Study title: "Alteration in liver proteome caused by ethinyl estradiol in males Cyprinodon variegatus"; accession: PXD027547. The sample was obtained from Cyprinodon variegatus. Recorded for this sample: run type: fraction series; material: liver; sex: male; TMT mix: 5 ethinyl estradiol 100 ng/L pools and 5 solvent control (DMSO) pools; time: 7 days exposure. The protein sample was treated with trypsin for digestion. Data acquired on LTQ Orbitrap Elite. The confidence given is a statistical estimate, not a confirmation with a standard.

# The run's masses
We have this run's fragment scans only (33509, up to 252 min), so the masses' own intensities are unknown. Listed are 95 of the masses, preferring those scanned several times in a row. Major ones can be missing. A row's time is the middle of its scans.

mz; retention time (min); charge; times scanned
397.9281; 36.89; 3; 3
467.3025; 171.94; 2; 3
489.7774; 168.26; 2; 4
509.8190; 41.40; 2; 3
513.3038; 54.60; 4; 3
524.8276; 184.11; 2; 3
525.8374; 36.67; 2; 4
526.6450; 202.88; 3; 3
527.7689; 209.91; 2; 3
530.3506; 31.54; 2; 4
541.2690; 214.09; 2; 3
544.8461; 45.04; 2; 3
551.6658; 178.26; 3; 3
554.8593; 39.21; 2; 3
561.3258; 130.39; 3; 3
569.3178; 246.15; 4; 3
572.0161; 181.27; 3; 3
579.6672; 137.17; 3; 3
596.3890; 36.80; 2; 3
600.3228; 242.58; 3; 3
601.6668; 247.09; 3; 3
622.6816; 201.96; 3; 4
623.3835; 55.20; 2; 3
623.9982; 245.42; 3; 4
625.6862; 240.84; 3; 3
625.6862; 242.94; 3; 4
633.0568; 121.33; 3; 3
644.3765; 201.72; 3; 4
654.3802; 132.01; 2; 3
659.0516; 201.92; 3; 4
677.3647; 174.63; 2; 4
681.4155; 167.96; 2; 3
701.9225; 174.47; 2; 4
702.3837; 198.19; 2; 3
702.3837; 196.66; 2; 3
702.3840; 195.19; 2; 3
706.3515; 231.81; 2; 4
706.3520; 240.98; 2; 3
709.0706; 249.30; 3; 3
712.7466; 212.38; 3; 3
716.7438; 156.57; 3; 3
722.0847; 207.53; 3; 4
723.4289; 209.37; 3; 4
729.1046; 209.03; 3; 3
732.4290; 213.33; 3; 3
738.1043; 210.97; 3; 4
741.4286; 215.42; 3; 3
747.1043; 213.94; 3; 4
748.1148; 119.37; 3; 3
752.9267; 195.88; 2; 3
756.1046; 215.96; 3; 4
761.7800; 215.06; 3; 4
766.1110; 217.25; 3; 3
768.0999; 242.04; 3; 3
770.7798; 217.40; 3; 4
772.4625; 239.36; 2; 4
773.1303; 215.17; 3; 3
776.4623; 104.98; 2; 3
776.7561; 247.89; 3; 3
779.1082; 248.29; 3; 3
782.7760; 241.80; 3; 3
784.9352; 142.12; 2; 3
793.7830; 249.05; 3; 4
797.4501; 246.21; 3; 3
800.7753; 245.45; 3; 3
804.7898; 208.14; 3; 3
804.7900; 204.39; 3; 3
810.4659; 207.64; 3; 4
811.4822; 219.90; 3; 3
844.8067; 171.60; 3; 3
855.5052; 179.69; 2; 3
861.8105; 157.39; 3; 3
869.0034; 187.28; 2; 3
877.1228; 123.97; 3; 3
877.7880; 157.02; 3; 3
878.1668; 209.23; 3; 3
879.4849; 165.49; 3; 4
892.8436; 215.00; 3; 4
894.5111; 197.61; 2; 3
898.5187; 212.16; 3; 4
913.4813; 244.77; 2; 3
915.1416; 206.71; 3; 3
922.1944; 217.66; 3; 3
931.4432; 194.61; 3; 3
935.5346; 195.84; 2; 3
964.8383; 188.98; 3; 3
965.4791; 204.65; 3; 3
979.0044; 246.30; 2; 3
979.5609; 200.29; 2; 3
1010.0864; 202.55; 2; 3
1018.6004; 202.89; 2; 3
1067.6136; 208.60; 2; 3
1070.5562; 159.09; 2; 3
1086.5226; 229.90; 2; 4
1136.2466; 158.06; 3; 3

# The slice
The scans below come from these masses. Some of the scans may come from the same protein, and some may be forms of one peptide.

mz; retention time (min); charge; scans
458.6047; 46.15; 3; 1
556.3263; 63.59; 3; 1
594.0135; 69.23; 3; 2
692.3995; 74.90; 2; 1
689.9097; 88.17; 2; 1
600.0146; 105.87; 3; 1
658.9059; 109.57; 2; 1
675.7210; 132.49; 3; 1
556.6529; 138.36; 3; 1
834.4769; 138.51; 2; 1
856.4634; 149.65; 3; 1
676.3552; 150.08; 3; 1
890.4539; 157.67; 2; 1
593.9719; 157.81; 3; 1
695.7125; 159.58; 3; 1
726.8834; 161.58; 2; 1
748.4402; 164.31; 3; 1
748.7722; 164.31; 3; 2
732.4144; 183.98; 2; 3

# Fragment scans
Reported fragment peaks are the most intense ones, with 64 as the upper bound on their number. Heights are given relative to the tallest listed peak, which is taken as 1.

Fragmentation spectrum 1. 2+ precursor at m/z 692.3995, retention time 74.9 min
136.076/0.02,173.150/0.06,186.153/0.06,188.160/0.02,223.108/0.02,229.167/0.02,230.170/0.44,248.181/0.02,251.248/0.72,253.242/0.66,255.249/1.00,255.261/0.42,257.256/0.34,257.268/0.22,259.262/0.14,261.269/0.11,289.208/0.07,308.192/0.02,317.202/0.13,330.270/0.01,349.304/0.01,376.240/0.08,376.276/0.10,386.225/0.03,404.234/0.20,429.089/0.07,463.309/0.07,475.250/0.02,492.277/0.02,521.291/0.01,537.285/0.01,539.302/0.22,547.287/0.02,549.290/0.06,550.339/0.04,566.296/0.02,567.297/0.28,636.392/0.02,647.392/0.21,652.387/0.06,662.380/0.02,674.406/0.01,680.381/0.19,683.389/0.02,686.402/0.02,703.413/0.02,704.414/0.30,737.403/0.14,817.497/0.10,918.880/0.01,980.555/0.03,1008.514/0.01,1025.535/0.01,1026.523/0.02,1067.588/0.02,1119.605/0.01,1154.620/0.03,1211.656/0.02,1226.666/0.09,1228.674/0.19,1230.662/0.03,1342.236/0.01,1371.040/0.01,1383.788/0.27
Leading candidate: (+229.16)-SSYLGPSSK(+229.16)
P(correct): 99%
Close rivals: nothing close
From: Si:ch211-93g23.2 (A0A3Q2GIB9)
Interpreted peaks:
230.170: tag ion
704.414: y5+
567.297: b3+
1383.788: precursor+
539.302: a3+
647.392: y4+
404.234: b2+
680.381: b4+
737.403: b5+
317.202: b1+
817.497: y6+
376.276: y1+
376.240: a2+
463.309: y2+
289.208: a1+
652.387: a4+
549.290: b3-H2O+
550.339: y3+
980.555: y7+
386.225: b2-H2O+
1067.588: y8+
136.076: immonium Y
686.402: y5-H2O+
683.389: precursor-H2O++
1008.514: b8+

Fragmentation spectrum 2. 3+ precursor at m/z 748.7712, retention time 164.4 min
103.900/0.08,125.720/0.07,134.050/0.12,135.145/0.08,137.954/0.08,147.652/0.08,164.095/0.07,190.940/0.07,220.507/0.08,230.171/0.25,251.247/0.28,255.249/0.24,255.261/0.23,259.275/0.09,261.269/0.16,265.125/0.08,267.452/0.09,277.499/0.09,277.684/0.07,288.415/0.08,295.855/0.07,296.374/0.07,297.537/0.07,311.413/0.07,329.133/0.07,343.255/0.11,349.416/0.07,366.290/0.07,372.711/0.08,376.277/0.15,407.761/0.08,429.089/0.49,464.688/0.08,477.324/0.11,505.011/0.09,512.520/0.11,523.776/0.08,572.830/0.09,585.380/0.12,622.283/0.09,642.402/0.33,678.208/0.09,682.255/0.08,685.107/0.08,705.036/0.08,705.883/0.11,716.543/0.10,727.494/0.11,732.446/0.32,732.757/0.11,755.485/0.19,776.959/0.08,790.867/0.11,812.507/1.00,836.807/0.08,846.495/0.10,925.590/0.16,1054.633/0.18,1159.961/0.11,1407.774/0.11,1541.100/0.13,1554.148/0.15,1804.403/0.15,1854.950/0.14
Leading candidate: (+229.16)-LLEGIGLETLENPSATK(+229.16) picked at isotope +1
P(correct): 99%
Close rivals: nothing close
From: DnaJ heat shock protein family (Hsp40) member C13 (A0A3Q2DYN5)
Interpreted peaks:
812.507: b6+
642.402: b4+
732.446: y5+
230.171: tag ion
755.485: b5+
1054.633: b8+
925.590: b7+
376.277: y1+
585.380: b3+
727.494: a5+
343.255: b1+
477.324: y2+
846.495: y6+

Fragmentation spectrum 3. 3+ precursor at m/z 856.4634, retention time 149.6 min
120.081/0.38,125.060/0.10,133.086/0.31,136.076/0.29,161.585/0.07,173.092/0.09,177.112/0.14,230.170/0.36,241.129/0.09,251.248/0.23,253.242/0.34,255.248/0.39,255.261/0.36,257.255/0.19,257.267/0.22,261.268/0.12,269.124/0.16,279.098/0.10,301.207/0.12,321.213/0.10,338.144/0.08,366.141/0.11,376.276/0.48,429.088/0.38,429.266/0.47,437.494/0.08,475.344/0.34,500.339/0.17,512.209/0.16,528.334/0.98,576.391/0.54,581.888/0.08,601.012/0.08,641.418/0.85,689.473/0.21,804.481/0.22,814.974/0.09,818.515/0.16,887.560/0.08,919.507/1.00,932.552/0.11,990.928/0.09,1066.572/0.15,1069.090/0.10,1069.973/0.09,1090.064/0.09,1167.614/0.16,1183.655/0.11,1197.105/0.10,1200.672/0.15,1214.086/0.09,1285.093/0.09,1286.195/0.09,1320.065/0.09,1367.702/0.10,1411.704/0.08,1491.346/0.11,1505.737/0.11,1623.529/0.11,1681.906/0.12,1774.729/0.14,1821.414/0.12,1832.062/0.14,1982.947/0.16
Leading candidate: (+229.16)-AQVLYDFTAEPGNNELTVK(+229.16)
P(correct): 99%
Close rivals: nothing close
From: Sorting nexin 9b (A0A3Q2EK36)
Interpreted peaks:
919.507: b6+
528.334: b3+
641.418: b4+
576.391: y3+
376.276: y1+
429.266: b2+
120.081: immonium F
230.170: tag ion
475.344: y2+
136.076: immonium Y
804.481: b5+
689.473: y4+
500.339: a3+
269.124: int PGN
1167.614: b8+
818.515: y5+
512.209: int PGNNE
1200.672: y9+
1066.572: b7+
301.207: b1+
1183.655: y9-NH3+
932.552: y6+
1367.702: b10+
279.098: int YD
173.092: int TA

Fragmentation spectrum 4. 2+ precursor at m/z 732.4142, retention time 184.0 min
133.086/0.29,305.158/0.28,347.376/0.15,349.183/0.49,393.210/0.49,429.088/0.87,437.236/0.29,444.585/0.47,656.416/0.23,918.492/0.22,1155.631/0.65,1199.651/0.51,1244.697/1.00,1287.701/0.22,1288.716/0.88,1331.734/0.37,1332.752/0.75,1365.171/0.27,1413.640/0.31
Leading candidate: unassigned

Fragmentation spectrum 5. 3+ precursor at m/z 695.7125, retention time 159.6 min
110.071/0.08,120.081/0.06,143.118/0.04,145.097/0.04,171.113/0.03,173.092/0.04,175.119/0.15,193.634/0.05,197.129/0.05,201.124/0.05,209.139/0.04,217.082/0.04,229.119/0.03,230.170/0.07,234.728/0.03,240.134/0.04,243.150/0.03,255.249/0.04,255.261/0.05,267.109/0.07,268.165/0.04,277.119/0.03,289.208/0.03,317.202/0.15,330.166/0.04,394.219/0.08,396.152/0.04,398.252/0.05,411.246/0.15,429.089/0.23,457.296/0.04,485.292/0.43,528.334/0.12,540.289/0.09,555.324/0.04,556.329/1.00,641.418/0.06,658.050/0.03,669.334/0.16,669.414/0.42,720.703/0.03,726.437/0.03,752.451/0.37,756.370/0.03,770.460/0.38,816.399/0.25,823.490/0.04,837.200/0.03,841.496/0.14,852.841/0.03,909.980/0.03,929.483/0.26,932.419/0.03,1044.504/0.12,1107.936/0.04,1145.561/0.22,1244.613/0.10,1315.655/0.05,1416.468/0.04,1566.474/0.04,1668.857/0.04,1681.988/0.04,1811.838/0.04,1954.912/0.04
Leading candidate: (+229.16)-SPAALTAVTDLFEEHVR
P(correct): 99%
Close rivals: nothing close
From: Adenine phosphoribosyltransferase (A0A3Q2CGX3)
Interpreted peaks:
556.329: b4+
485.292: b3+
669.414: b5+
770.460: b6+
752.451: b6-H2O+
929.483: y7+
816.399: y6+
1145.561: y9+
669.334: y5+
411.246: y3+
317.202: b1+
175.119: y1+
841.496: b7+
528.334: a4+
1044.504: y8+
540.289: y4+
394.219: y3-NH3+
110.071: immonium H
267.109: int EH
230.170: tag ion
120.081: immonium F
641.418: a5+
1315.655: y11+
201.124: int VT
457.296: a3+
173.092: int TA
240.134: int PAA
143.118: int AV-CO
145.097: int TA-CO
396.152: int EEH
330.166: int TDL
823.490: b7-H2O+
217.082: int TD
277.119: int FE
229.119: int DL
171.113: int AV
289.208: a1+

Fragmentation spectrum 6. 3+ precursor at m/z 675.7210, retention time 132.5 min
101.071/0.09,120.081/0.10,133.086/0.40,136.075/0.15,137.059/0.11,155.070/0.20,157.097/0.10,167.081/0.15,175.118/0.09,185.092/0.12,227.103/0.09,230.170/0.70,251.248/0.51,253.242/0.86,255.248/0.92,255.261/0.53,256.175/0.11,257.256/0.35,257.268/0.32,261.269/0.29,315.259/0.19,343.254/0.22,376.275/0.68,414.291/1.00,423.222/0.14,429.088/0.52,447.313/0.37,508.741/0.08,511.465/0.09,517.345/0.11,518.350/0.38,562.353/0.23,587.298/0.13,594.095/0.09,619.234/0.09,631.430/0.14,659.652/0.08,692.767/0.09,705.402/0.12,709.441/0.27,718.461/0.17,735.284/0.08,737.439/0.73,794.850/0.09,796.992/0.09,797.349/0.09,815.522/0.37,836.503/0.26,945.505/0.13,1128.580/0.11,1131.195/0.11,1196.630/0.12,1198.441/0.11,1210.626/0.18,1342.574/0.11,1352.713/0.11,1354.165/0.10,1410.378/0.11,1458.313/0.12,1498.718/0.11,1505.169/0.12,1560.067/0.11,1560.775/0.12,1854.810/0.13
Leading candidate: (+229.16)-LAPPEVQMDPSLAAK(+229.16)
P(correct): 99%
Close rivals: nothing close
From: GTP-binding nuclear protein Ran (A0A3Q2DE94)
Interpreted peaks:
414.291: b2+
737.439: b5+
230.170: tag ion
376.275: y1+
518.350: y3+
447.313: y2+
815.522: y6+
709.441: a5+
836.503: b6+
343.254: b1+
315.259: a1+
1210.626: b9+
718.461: y5+
423.222: int PPEV
631.430: y4+
101.071: immonium Q

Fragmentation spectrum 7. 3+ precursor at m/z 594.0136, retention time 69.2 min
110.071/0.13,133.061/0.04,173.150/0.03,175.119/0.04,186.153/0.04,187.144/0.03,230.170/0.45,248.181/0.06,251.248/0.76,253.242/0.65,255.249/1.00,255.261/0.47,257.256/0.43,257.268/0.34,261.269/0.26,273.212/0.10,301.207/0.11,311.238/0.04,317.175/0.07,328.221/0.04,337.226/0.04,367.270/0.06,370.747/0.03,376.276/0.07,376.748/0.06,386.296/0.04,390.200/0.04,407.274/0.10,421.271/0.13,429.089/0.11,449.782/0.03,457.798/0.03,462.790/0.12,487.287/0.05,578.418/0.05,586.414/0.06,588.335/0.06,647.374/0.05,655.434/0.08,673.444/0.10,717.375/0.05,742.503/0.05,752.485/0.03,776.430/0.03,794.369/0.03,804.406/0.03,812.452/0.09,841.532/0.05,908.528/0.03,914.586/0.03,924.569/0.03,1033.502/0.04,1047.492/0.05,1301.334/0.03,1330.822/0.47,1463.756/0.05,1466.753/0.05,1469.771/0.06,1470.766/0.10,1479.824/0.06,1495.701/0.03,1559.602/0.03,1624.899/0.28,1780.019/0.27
Leading candidate: (+229.16)-AWTESQDK(+229.16)K(+229.16)
P(correct): 90%
Close rivals: nothing close
From: Calcyclin-binding protein (A0A3Q2E136)
Interpreted peaks:
230.170: tag ion
1780.019: precursor+
301.207: b1+
273.212: a1+
376.276: y1+
367.270: y2++
1479.824: y8+
588.335: b3+
647.374: y7++
1047.492: b7+
717.375: b4+
487.287: b2+
804.406: b5+

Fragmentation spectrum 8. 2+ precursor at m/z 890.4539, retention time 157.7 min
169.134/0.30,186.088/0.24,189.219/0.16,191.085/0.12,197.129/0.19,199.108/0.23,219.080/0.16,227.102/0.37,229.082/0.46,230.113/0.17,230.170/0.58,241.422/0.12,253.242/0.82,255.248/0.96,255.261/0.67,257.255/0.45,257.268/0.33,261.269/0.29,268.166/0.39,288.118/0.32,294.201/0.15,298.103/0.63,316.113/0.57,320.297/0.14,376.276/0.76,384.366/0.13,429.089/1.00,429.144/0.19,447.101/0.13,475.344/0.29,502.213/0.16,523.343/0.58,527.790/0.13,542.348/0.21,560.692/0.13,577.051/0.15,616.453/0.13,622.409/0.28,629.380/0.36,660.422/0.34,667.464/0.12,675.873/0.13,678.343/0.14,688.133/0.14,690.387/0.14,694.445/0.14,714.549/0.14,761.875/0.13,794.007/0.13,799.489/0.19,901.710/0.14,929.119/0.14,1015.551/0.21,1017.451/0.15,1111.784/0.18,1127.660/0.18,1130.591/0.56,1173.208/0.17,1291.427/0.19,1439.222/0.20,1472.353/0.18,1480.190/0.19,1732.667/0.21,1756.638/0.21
Leading candidate: (+42.01)-ADSMGQC(+57.02)VPVAVFK(+229.16)
P(correct): 90%
Close rivals: nothing close
From: GTP-binding nuclear protein Ran (A0A3Q2DE94)
Interpreted peaks:
376.276: y1+
298.103: b3-H2O+
230.170: tag ion
523.343: y2+
316.113: b3+
229.082: b2+
268.166: int PVA
288.118: a3+
622.409: y3+
429.144: b4-H2O+

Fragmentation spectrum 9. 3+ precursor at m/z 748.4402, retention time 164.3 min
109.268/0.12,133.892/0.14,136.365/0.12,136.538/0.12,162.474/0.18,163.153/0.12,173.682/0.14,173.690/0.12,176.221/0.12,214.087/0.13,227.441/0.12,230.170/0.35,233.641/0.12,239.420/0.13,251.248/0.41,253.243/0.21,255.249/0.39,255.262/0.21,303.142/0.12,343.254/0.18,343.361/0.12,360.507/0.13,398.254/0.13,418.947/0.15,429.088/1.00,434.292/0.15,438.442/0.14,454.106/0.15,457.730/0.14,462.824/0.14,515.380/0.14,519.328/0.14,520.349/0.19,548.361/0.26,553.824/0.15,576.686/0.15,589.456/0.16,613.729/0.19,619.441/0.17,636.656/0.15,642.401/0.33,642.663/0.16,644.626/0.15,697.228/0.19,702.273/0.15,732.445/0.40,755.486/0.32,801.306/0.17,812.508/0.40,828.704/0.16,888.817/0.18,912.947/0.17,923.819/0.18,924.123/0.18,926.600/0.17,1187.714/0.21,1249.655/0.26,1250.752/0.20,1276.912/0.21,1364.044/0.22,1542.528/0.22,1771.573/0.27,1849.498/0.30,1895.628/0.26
Leading candidate: (+229.16)-LLEGIGLETLENPSATK(+229.16)
P(correct): 90%
Close rivals: nothing close
From: DnaJ heat shock protein family (Hsp40) member C13 (A0A3Q2DYN5)
Interpreted peaks:
812.508: b6+
732.445: y5+
230.170: tag ion
642.401: b4+
755.486: b5+
548.361: y3+
1250.752: b10-H2O+
343.254: b1+

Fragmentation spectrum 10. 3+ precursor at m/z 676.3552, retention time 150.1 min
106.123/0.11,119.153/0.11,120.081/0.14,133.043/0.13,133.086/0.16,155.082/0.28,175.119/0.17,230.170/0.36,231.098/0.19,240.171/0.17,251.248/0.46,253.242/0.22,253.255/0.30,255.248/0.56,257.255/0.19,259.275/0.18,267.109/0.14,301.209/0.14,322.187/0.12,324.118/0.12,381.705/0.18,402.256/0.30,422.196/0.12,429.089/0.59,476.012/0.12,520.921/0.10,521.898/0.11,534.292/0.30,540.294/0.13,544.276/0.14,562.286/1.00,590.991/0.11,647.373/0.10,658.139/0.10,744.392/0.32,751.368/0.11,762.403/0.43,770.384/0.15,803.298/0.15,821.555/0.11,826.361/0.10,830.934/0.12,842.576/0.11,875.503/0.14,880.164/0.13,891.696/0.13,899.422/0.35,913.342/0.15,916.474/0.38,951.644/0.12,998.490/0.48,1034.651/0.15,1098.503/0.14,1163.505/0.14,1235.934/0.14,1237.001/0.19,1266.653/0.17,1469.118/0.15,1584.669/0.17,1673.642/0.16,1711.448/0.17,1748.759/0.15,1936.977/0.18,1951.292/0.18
Leading candidate: (+229.16)-ATC(+57.02)ISPGIVETEFAFR
P(correct): 99%
Close rivals: nothing close
From: Dehydrogenase/reductase SDR family member 11 (A0A3Q2CZZ1)
Interpreted peaks:
562.286: b3+
998.490: y8+
762.403: b5+
916.474: b7+
230.170: tag ion
899.422: y7+
744.392: b5-H2O+
534.292: a3+
402.256: b2+
175.119: y1+
770.384: y6+
301.209: b1+
120.081: immonium F
544.276: b3-H2O+
133.043: immonium C(cam)
540.294: y4+
322.187: y2+

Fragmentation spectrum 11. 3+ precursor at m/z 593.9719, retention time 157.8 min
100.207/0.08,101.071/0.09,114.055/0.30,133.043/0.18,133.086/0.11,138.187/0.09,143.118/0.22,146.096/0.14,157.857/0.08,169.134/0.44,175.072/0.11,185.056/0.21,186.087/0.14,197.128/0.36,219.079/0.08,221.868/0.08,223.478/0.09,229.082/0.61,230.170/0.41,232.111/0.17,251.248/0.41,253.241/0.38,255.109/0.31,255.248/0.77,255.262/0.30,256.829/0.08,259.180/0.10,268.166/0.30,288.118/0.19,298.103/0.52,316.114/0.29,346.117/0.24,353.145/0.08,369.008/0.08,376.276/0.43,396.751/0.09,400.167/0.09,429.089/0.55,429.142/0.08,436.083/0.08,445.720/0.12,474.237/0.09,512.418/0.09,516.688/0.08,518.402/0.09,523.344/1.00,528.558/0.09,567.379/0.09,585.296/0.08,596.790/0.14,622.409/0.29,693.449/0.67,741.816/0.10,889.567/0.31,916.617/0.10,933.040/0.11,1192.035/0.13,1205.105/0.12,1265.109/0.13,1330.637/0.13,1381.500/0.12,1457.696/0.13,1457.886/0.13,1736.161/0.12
Same neutral mass as scan 8, at another charge and at about the same time. Recurring here: that scan's b2+, b3+, y1+, y2+ and y3+.
Leading candidate: (+42.01)-ADSMGQC(+57.02)VPVAVFK(+229.16)
P(correct): 99%
Close rivals: nothing close
From: GTP-binding nuclear protein Ran (A0A3Q2DE94)
Interpreted peaks:
523.344: y2+
693.449: y4+
229.082: b2+
298.103: b3-H2O+
376.276: y1+
230.170: tag ion
889.567: y6+
114.055: b1+
268.166: int PVA
622.409: y3+
316.114: b3+
346.117: int GQC(+57.02)
288.118: a3+
133.043: immonium C(cam)
101.071: immonium Q
429.142: b4-H2O+

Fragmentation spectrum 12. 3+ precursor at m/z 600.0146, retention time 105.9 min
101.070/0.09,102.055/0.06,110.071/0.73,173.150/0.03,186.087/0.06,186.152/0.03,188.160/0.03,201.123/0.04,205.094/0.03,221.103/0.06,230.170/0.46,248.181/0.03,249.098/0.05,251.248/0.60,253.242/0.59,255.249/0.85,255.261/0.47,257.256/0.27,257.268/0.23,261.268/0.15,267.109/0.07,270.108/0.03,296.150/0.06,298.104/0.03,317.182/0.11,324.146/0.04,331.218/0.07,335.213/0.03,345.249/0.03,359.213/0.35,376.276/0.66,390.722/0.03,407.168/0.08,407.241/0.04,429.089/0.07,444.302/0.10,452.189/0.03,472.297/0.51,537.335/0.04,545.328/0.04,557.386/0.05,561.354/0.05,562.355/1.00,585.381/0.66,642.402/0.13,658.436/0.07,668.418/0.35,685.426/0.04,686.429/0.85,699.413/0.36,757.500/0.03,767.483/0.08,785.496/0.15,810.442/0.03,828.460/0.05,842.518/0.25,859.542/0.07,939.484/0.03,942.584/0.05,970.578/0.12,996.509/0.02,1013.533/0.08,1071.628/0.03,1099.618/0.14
Leading candidate: (+229.16)-EILTVGQEHWK(+229.16)
P(correct): 99%
Close rivals: nothing close
From: Sorting nexin 9b (A0A3Q2EK36)
Interpreted peaks:
562.355: y2+
686.429: b4+
110.071: immonium H
585.381: b3+
376.276: y1+
472.297: b2+
230.170: tag ion
699.413: y3+
668.418: b4-H2O+
359.213: b1+
842.518: b6+
785.496: b5+
1099.618: b8+
970.578: b7+
444.302: a2+
101.070: immonium Q
1013.533: y6+
767.483: b5-H2O+
331.218: a1+
267.109: int EH
658.436: a4+
102.055: immonium E
296.150: int HW-CO
186.087: int GQ
249.098: int EH-H2O
828.460: y4+
942.584: a7+
557.386: a3+
545.328: y2-NH3+
324.146: int HW
201.123: int TV
757.500: a5+
810.442: y4-H2O+
452.189: int GQEH
1071.628: a8+
939.484: y5-NH3+
996.509: y6-NH3+

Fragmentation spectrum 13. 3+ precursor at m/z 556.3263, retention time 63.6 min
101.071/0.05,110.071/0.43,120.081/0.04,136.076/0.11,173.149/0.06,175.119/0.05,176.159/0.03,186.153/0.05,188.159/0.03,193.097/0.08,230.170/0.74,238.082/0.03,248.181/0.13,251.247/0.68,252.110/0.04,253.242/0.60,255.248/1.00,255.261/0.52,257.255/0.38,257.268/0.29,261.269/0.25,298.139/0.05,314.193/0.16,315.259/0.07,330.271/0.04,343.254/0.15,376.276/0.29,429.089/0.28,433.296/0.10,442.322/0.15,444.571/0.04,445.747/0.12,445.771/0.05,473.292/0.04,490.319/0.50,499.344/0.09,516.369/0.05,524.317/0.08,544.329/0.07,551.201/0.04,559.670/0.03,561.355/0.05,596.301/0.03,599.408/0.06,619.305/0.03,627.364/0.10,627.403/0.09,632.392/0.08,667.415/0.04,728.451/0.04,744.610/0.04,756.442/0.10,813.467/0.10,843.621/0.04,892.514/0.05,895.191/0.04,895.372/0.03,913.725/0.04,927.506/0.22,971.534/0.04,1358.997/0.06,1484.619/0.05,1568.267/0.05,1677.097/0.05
Leading candidate: (+229.16)-LVGQEGNIHNK(+229.16)
P(correct): 99%
Close rivals: nothing close
From: Conserved oligomeric Golgi complex subunit 4 (A0A3Q2FJ37)
Interpreted peaks:
230.170: tag ion
490.319: y2+
110.071: immonium H
376.276: y1+
927.506: b7+
314.193: y3++
442.322: b2+
343.254: b1+
756.442: b5+
813.467: b6+
627.403: b4+
499.344: b3+
315.259: a1+
599.408: a4+
101.071: immonium Q
728.451: a5+
473.292: y2-NH3+

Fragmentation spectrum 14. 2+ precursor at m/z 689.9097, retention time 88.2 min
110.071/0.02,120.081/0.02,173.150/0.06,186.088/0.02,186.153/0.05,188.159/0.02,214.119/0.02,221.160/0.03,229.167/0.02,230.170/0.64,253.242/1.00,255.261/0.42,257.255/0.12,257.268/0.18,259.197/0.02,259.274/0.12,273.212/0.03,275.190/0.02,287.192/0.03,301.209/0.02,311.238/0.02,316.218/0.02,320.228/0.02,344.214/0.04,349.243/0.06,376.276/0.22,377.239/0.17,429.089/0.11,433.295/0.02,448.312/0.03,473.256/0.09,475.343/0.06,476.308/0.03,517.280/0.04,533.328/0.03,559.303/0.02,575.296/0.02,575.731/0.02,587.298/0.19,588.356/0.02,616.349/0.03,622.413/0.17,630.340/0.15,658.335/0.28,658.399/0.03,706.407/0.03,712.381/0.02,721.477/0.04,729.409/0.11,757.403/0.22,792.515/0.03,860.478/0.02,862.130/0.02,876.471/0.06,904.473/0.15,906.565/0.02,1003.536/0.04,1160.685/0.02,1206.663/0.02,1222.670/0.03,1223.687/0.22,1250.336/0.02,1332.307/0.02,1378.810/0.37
Leading candidate: (+229.16)-GGENAVFVK(+229.16)
P(correct): 99%
Close rivals: nothing close
From: Lipoprotein lipase (A0A3Q2C968)
Interpreted peaks:
230.170: tag ion
1378.810: precursor+
658.335: b5+
757.403: b6+
376.276: y1+
587.298: b4+
622.413: y3+
630.340: a5+
904.473: b7+
729.409: a6+
473.256: b3+
475.343: y2+
721.477: y4+
344.214: b2+
1003.536: b8+
287.192: b1+
792.515: y5+
559.303: a4+
259.197: a1+
120.081: immonium F
906.565: y6+
316.218: a2+

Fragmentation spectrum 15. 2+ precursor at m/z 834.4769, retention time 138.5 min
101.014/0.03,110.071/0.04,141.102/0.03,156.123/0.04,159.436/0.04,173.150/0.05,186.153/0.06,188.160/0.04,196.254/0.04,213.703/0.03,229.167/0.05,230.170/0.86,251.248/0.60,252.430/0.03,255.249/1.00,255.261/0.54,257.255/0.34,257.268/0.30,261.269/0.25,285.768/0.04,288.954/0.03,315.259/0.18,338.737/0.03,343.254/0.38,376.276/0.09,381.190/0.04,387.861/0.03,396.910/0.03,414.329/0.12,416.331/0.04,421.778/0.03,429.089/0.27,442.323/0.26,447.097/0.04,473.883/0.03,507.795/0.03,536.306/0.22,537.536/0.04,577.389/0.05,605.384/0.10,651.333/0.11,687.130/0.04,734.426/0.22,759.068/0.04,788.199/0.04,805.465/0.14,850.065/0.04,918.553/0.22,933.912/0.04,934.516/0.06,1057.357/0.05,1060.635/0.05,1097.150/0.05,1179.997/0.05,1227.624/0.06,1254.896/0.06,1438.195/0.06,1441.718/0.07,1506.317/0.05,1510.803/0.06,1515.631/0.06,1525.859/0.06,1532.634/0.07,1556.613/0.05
Leading candidate: (+229.16)-LVYEALVDC(+57.02)K(+229.16)
P(correct): 99%
Close rivals: nothing close
From: Eukaryotic translation initiation factor 3 subunit M (EIF3M, A0A3Q2DDB3)
Interpreted peaks:
230.170: tag ion
343.254: b1+
442.323: b2+
536.306: y2+
918.553: b6+
734.426: b4+
315.259: a1+
805.465: b5+
414.329: a2+
651.333: y3+
605.384: b3+
376.276: y1+
934.516: y6+
577.389: a3+

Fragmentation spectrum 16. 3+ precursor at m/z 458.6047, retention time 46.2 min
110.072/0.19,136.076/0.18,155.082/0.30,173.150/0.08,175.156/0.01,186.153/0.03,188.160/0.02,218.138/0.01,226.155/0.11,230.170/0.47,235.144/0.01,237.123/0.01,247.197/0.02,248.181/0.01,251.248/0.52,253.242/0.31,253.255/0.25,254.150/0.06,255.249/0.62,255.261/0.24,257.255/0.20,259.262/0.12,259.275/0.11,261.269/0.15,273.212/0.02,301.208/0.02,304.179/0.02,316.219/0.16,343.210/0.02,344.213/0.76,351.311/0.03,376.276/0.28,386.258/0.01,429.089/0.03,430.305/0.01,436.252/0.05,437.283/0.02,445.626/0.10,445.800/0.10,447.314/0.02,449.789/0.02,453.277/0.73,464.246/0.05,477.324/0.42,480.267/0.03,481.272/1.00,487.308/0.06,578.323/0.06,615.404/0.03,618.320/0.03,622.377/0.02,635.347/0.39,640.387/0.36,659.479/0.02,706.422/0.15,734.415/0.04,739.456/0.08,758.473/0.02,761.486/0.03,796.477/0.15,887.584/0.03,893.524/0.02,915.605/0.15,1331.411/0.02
Leading candidate: (+229.16)-NHPGVYTK(+229.16)
P(correct): 99%
Close rivals: nothing close
From: trypsin (A0A3Q2D2T2)
Interpreted peaks:
481.272: b2+
344.213: b1+
453.277: a2+
230.170: tag ion
477.324: y2+
635.347: b4+
640.387: y3+
155.082: int PG
376.276: y1+
110.072: immonium H
136.076: immonium Y
316.219: a1+
796.477: y5+
706.422: a5+
739.456: y4+
254.150: int PGV
578.323: b3+
464.246: b2-NH3+
734.415: b5+
618.320: b4-NH3+
622.377: y3-H2O+
893.524: y6+

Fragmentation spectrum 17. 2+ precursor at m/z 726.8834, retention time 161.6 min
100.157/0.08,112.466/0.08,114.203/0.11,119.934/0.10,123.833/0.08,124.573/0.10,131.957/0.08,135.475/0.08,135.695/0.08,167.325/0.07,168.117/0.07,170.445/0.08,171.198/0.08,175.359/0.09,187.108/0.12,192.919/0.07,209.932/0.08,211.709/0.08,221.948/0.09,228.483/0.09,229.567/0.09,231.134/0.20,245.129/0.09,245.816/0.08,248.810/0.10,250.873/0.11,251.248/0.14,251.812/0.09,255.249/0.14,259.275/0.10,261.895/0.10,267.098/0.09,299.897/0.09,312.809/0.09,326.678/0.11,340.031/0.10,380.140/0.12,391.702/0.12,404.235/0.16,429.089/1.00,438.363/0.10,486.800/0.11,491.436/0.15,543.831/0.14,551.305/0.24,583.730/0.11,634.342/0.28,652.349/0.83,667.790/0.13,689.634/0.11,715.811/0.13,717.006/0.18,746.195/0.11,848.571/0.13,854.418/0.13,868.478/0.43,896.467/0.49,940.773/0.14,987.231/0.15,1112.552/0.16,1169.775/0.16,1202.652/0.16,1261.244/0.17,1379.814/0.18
Leading candidate: (+229.16)-SSFTPFLQEAP
P(correct): 99%
Close rivals: nothing close
From: Carbonic anhydrase (A0A3Q2GJE7)
Interpreted peaks:
652.349: b4+
896.467: b6+
868.478: a6+
634.342: b4-H2O+
551.305: b3+
404.235: b2+
187.108: y2+

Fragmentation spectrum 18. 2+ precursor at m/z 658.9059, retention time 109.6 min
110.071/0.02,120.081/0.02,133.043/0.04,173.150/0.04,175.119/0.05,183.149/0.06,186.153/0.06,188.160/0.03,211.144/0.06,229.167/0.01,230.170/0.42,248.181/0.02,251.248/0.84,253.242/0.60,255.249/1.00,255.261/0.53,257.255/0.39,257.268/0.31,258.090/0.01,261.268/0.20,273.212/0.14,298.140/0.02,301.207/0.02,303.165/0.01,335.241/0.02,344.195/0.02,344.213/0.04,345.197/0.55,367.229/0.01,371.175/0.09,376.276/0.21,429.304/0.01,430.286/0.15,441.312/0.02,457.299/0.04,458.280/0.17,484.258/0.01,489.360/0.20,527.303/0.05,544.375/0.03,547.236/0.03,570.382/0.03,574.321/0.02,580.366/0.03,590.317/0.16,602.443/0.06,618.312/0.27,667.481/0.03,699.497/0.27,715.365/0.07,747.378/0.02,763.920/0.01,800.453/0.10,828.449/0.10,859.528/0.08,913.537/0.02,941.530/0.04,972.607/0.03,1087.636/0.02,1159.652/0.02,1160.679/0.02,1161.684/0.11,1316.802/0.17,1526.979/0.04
Leading candidate: (+229.16)-DIC(+57.02)PILK(+229.16)
P(correct): 99%
Close rivals: nothing close
From: Adenine phosphoribosyltransferase (A0A3Q2CGX3)
Interpreted peaks:
345.197: b1+
230.170: tag ion
699.497: y4+
618.312: b3+
376.276: y1+
489.360: y2+
1316.802: precursor+
458.280: b2+
590.317: a3+
430.286: a2+
828.449: b5+
800.453: a5+
371.175: int IC(+57.02)P
859.528: y5+
715.365: b4+
602.443: y3+
133.043: immonium C(cam)
941.530: b6+
972.607: y6+
913.537: a6+
484.258: int IC(+57.02)PI

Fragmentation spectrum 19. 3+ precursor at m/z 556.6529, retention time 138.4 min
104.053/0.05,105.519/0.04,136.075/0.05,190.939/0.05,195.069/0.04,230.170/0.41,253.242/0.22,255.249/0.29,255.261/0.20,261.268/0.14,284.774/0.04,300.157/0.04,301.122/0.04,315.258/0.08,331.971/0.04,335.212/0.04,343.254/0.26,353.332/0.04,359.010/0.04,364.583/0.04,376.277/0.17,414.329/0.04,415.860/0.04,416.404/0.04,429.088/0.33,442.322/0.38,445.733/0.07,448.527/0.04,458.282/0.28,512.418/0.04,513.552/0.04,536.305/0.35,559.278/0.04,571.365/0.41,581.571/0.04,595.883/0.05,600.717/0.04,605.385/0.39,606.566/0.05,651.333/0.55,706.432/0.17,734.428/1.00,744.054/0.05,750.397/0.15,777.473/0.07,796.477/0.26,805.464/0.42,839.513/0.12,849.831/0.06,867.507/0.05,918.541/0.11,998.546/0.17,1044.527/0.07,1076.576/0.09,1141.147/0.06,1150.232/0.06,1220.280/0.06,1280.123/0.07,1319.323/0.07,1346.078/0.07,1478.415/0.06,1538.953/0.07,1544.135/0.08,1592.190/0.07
The same neutral mass as scan 15, at another charge and at about the same time. Shared peaks include that scan's b2+, b3+, b4+, b5+, b6+, y1+, y2+ and y3+.
Leading candidate: (+229.16)-LVYEALVDC(+57.02)K(+229.16)
P(correct): 99%
Close rivals: nothing close
From: Eukaryotic translation initiation factor 3 subunit M (EIF3M, A0A3Q2DDB3)
Interpreted peaks:
734.428: b4+
651.333: y3+
805.464: b5+
230.170: tag ion
605.385: b3+
442.322: b2+
536.305: y2+
343.254: b1+
376.277: y1+
706.432: a4+
750.397: y4+
918.541: b6+
315.258: a1+
777.473: a5+
136.075: immonium Y
414.329: a2+

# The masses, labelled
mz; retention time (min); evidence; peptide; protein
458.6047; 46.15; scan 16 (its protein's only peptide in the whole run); (+229.16)-NHPGVYTK(+229.16); trypsin (A0A3Q2D2T2) (rests on one peptide)
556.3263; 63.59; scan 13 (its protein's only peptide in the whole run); (+229.16)-LVGQEGNIHNK(+229.16); Conserved oligomeric Golgi complex subunit 4 (A0A3Q2FJ37) (rests on one peptide)
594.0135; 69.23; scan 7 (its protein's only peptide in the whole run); (+229.16)-AWTESQDK(+229.16)K(+229.16); Calcyclin-binding protein (A0A3Q2E136) (rests on one peptide)
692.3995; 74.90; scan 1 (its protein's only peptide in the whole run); (+229.16)-SSYLGPSSK(+229.16); Si:ch211-93g23.2 (A0A3Q2GIB9) (rests on one peptide)
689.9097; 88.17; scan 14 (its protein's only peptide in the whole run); (+229.16)-GGENAVFVK(+229.16); Lipoprotein lipase (A0A3Q2C968) (rests on one peptide)
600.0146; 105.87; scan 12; (+229.16)-EILTVGQEHWK(+229.16); Sorting nexin 9b (A0A3Q2EK36)
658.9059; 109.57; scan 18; (+229.16)-DIC(+57.02)PILK(+229.16); Adenine phosphoribosyltransferase (A0A3Q2CGX3)
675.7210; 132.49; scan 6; (+229.16)-LAPPEVQMDPSLAAK(+229.16); GTP-binding nuclear protein Ran (A0A3Q2DE94)
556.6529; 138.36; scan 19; (+229.16)-LVYEALVDC(+57.02)K(+229.16); EIF3M
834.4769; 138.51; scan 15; (+229.16)-LVYEALVDC(+57.02)K(+229.16); EIF3M
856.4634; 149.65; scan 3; (+229.16)-AQVLYDFTAEPGNNELTVK(+229.16); Sorting nexin 9b (A0A3Q2EK36)
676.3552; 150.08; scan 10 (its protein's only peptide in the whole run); (+229.16)-ATC(+57.02)ISPGIVETEFAFR; Dehydrogenase/reductase SDR family member 11 (A0A3Q2CZZ1) (rests on one peptide)
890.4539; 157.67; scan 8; (+42.01)-ADSMGQC(+57.02)VPVAVFK(+229.16); GTP-binding nuclear protein Ran (A0A3Q2DE94)
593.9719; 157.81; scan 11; (+42.01)-ADSMGQC(+57.02)VPVAVFK(+229.16); GTP-binding nuclear protein Ran (A0A3Q2DE94)
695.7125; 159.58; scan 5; (+229.16)-SPAALTAVTDLFEEHVR; Adenine phosphoribosyltransferase (A0A3Q2CGX3)
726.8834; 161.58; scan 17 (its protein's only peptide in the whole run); (+229.16)-SSFTPFLQEAP; Carbonic anhydrase (A0A3Q2GJE7) (rests on one peptide)
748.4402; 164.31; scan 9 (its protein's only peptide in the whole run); (+229.16)-LLEGIGLETLENPSATK(+229.16); DnaJ heat shock protein family (Hsp40) member C13 (A0A3Q2DYN5) (rests on one peptide)
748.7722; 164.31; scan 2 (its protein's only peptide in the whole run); (+229.16)-LLEGIGLETLENPSATK(+229.16) picked at isotope +1; DnaJ heat shock protein family (Hsp40) member C13 (A0A3Q2DYN5) (rests on one peptide)
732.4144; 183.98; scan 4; unknown; -

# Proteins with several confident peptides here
- Scans 3 and 12: 2 peptides of Sorting nexin 9b (A0A3Q2EK36). These scans cover residues 5-23 and 449-459 of its 629 residues.
- Scans 5 and 18: 2 peptides of Adenine phosphoribosyltransferase (A0A3Q2CGX3). These scans cover residues 31-54 of its 181 residues.
- Scans 6, 8 and 11: 2 peptides of GTP-binding nuclear protein Ran (A0A3Q2DE94). These scans cover residues 2-15 and 185-199 of its 219 residues.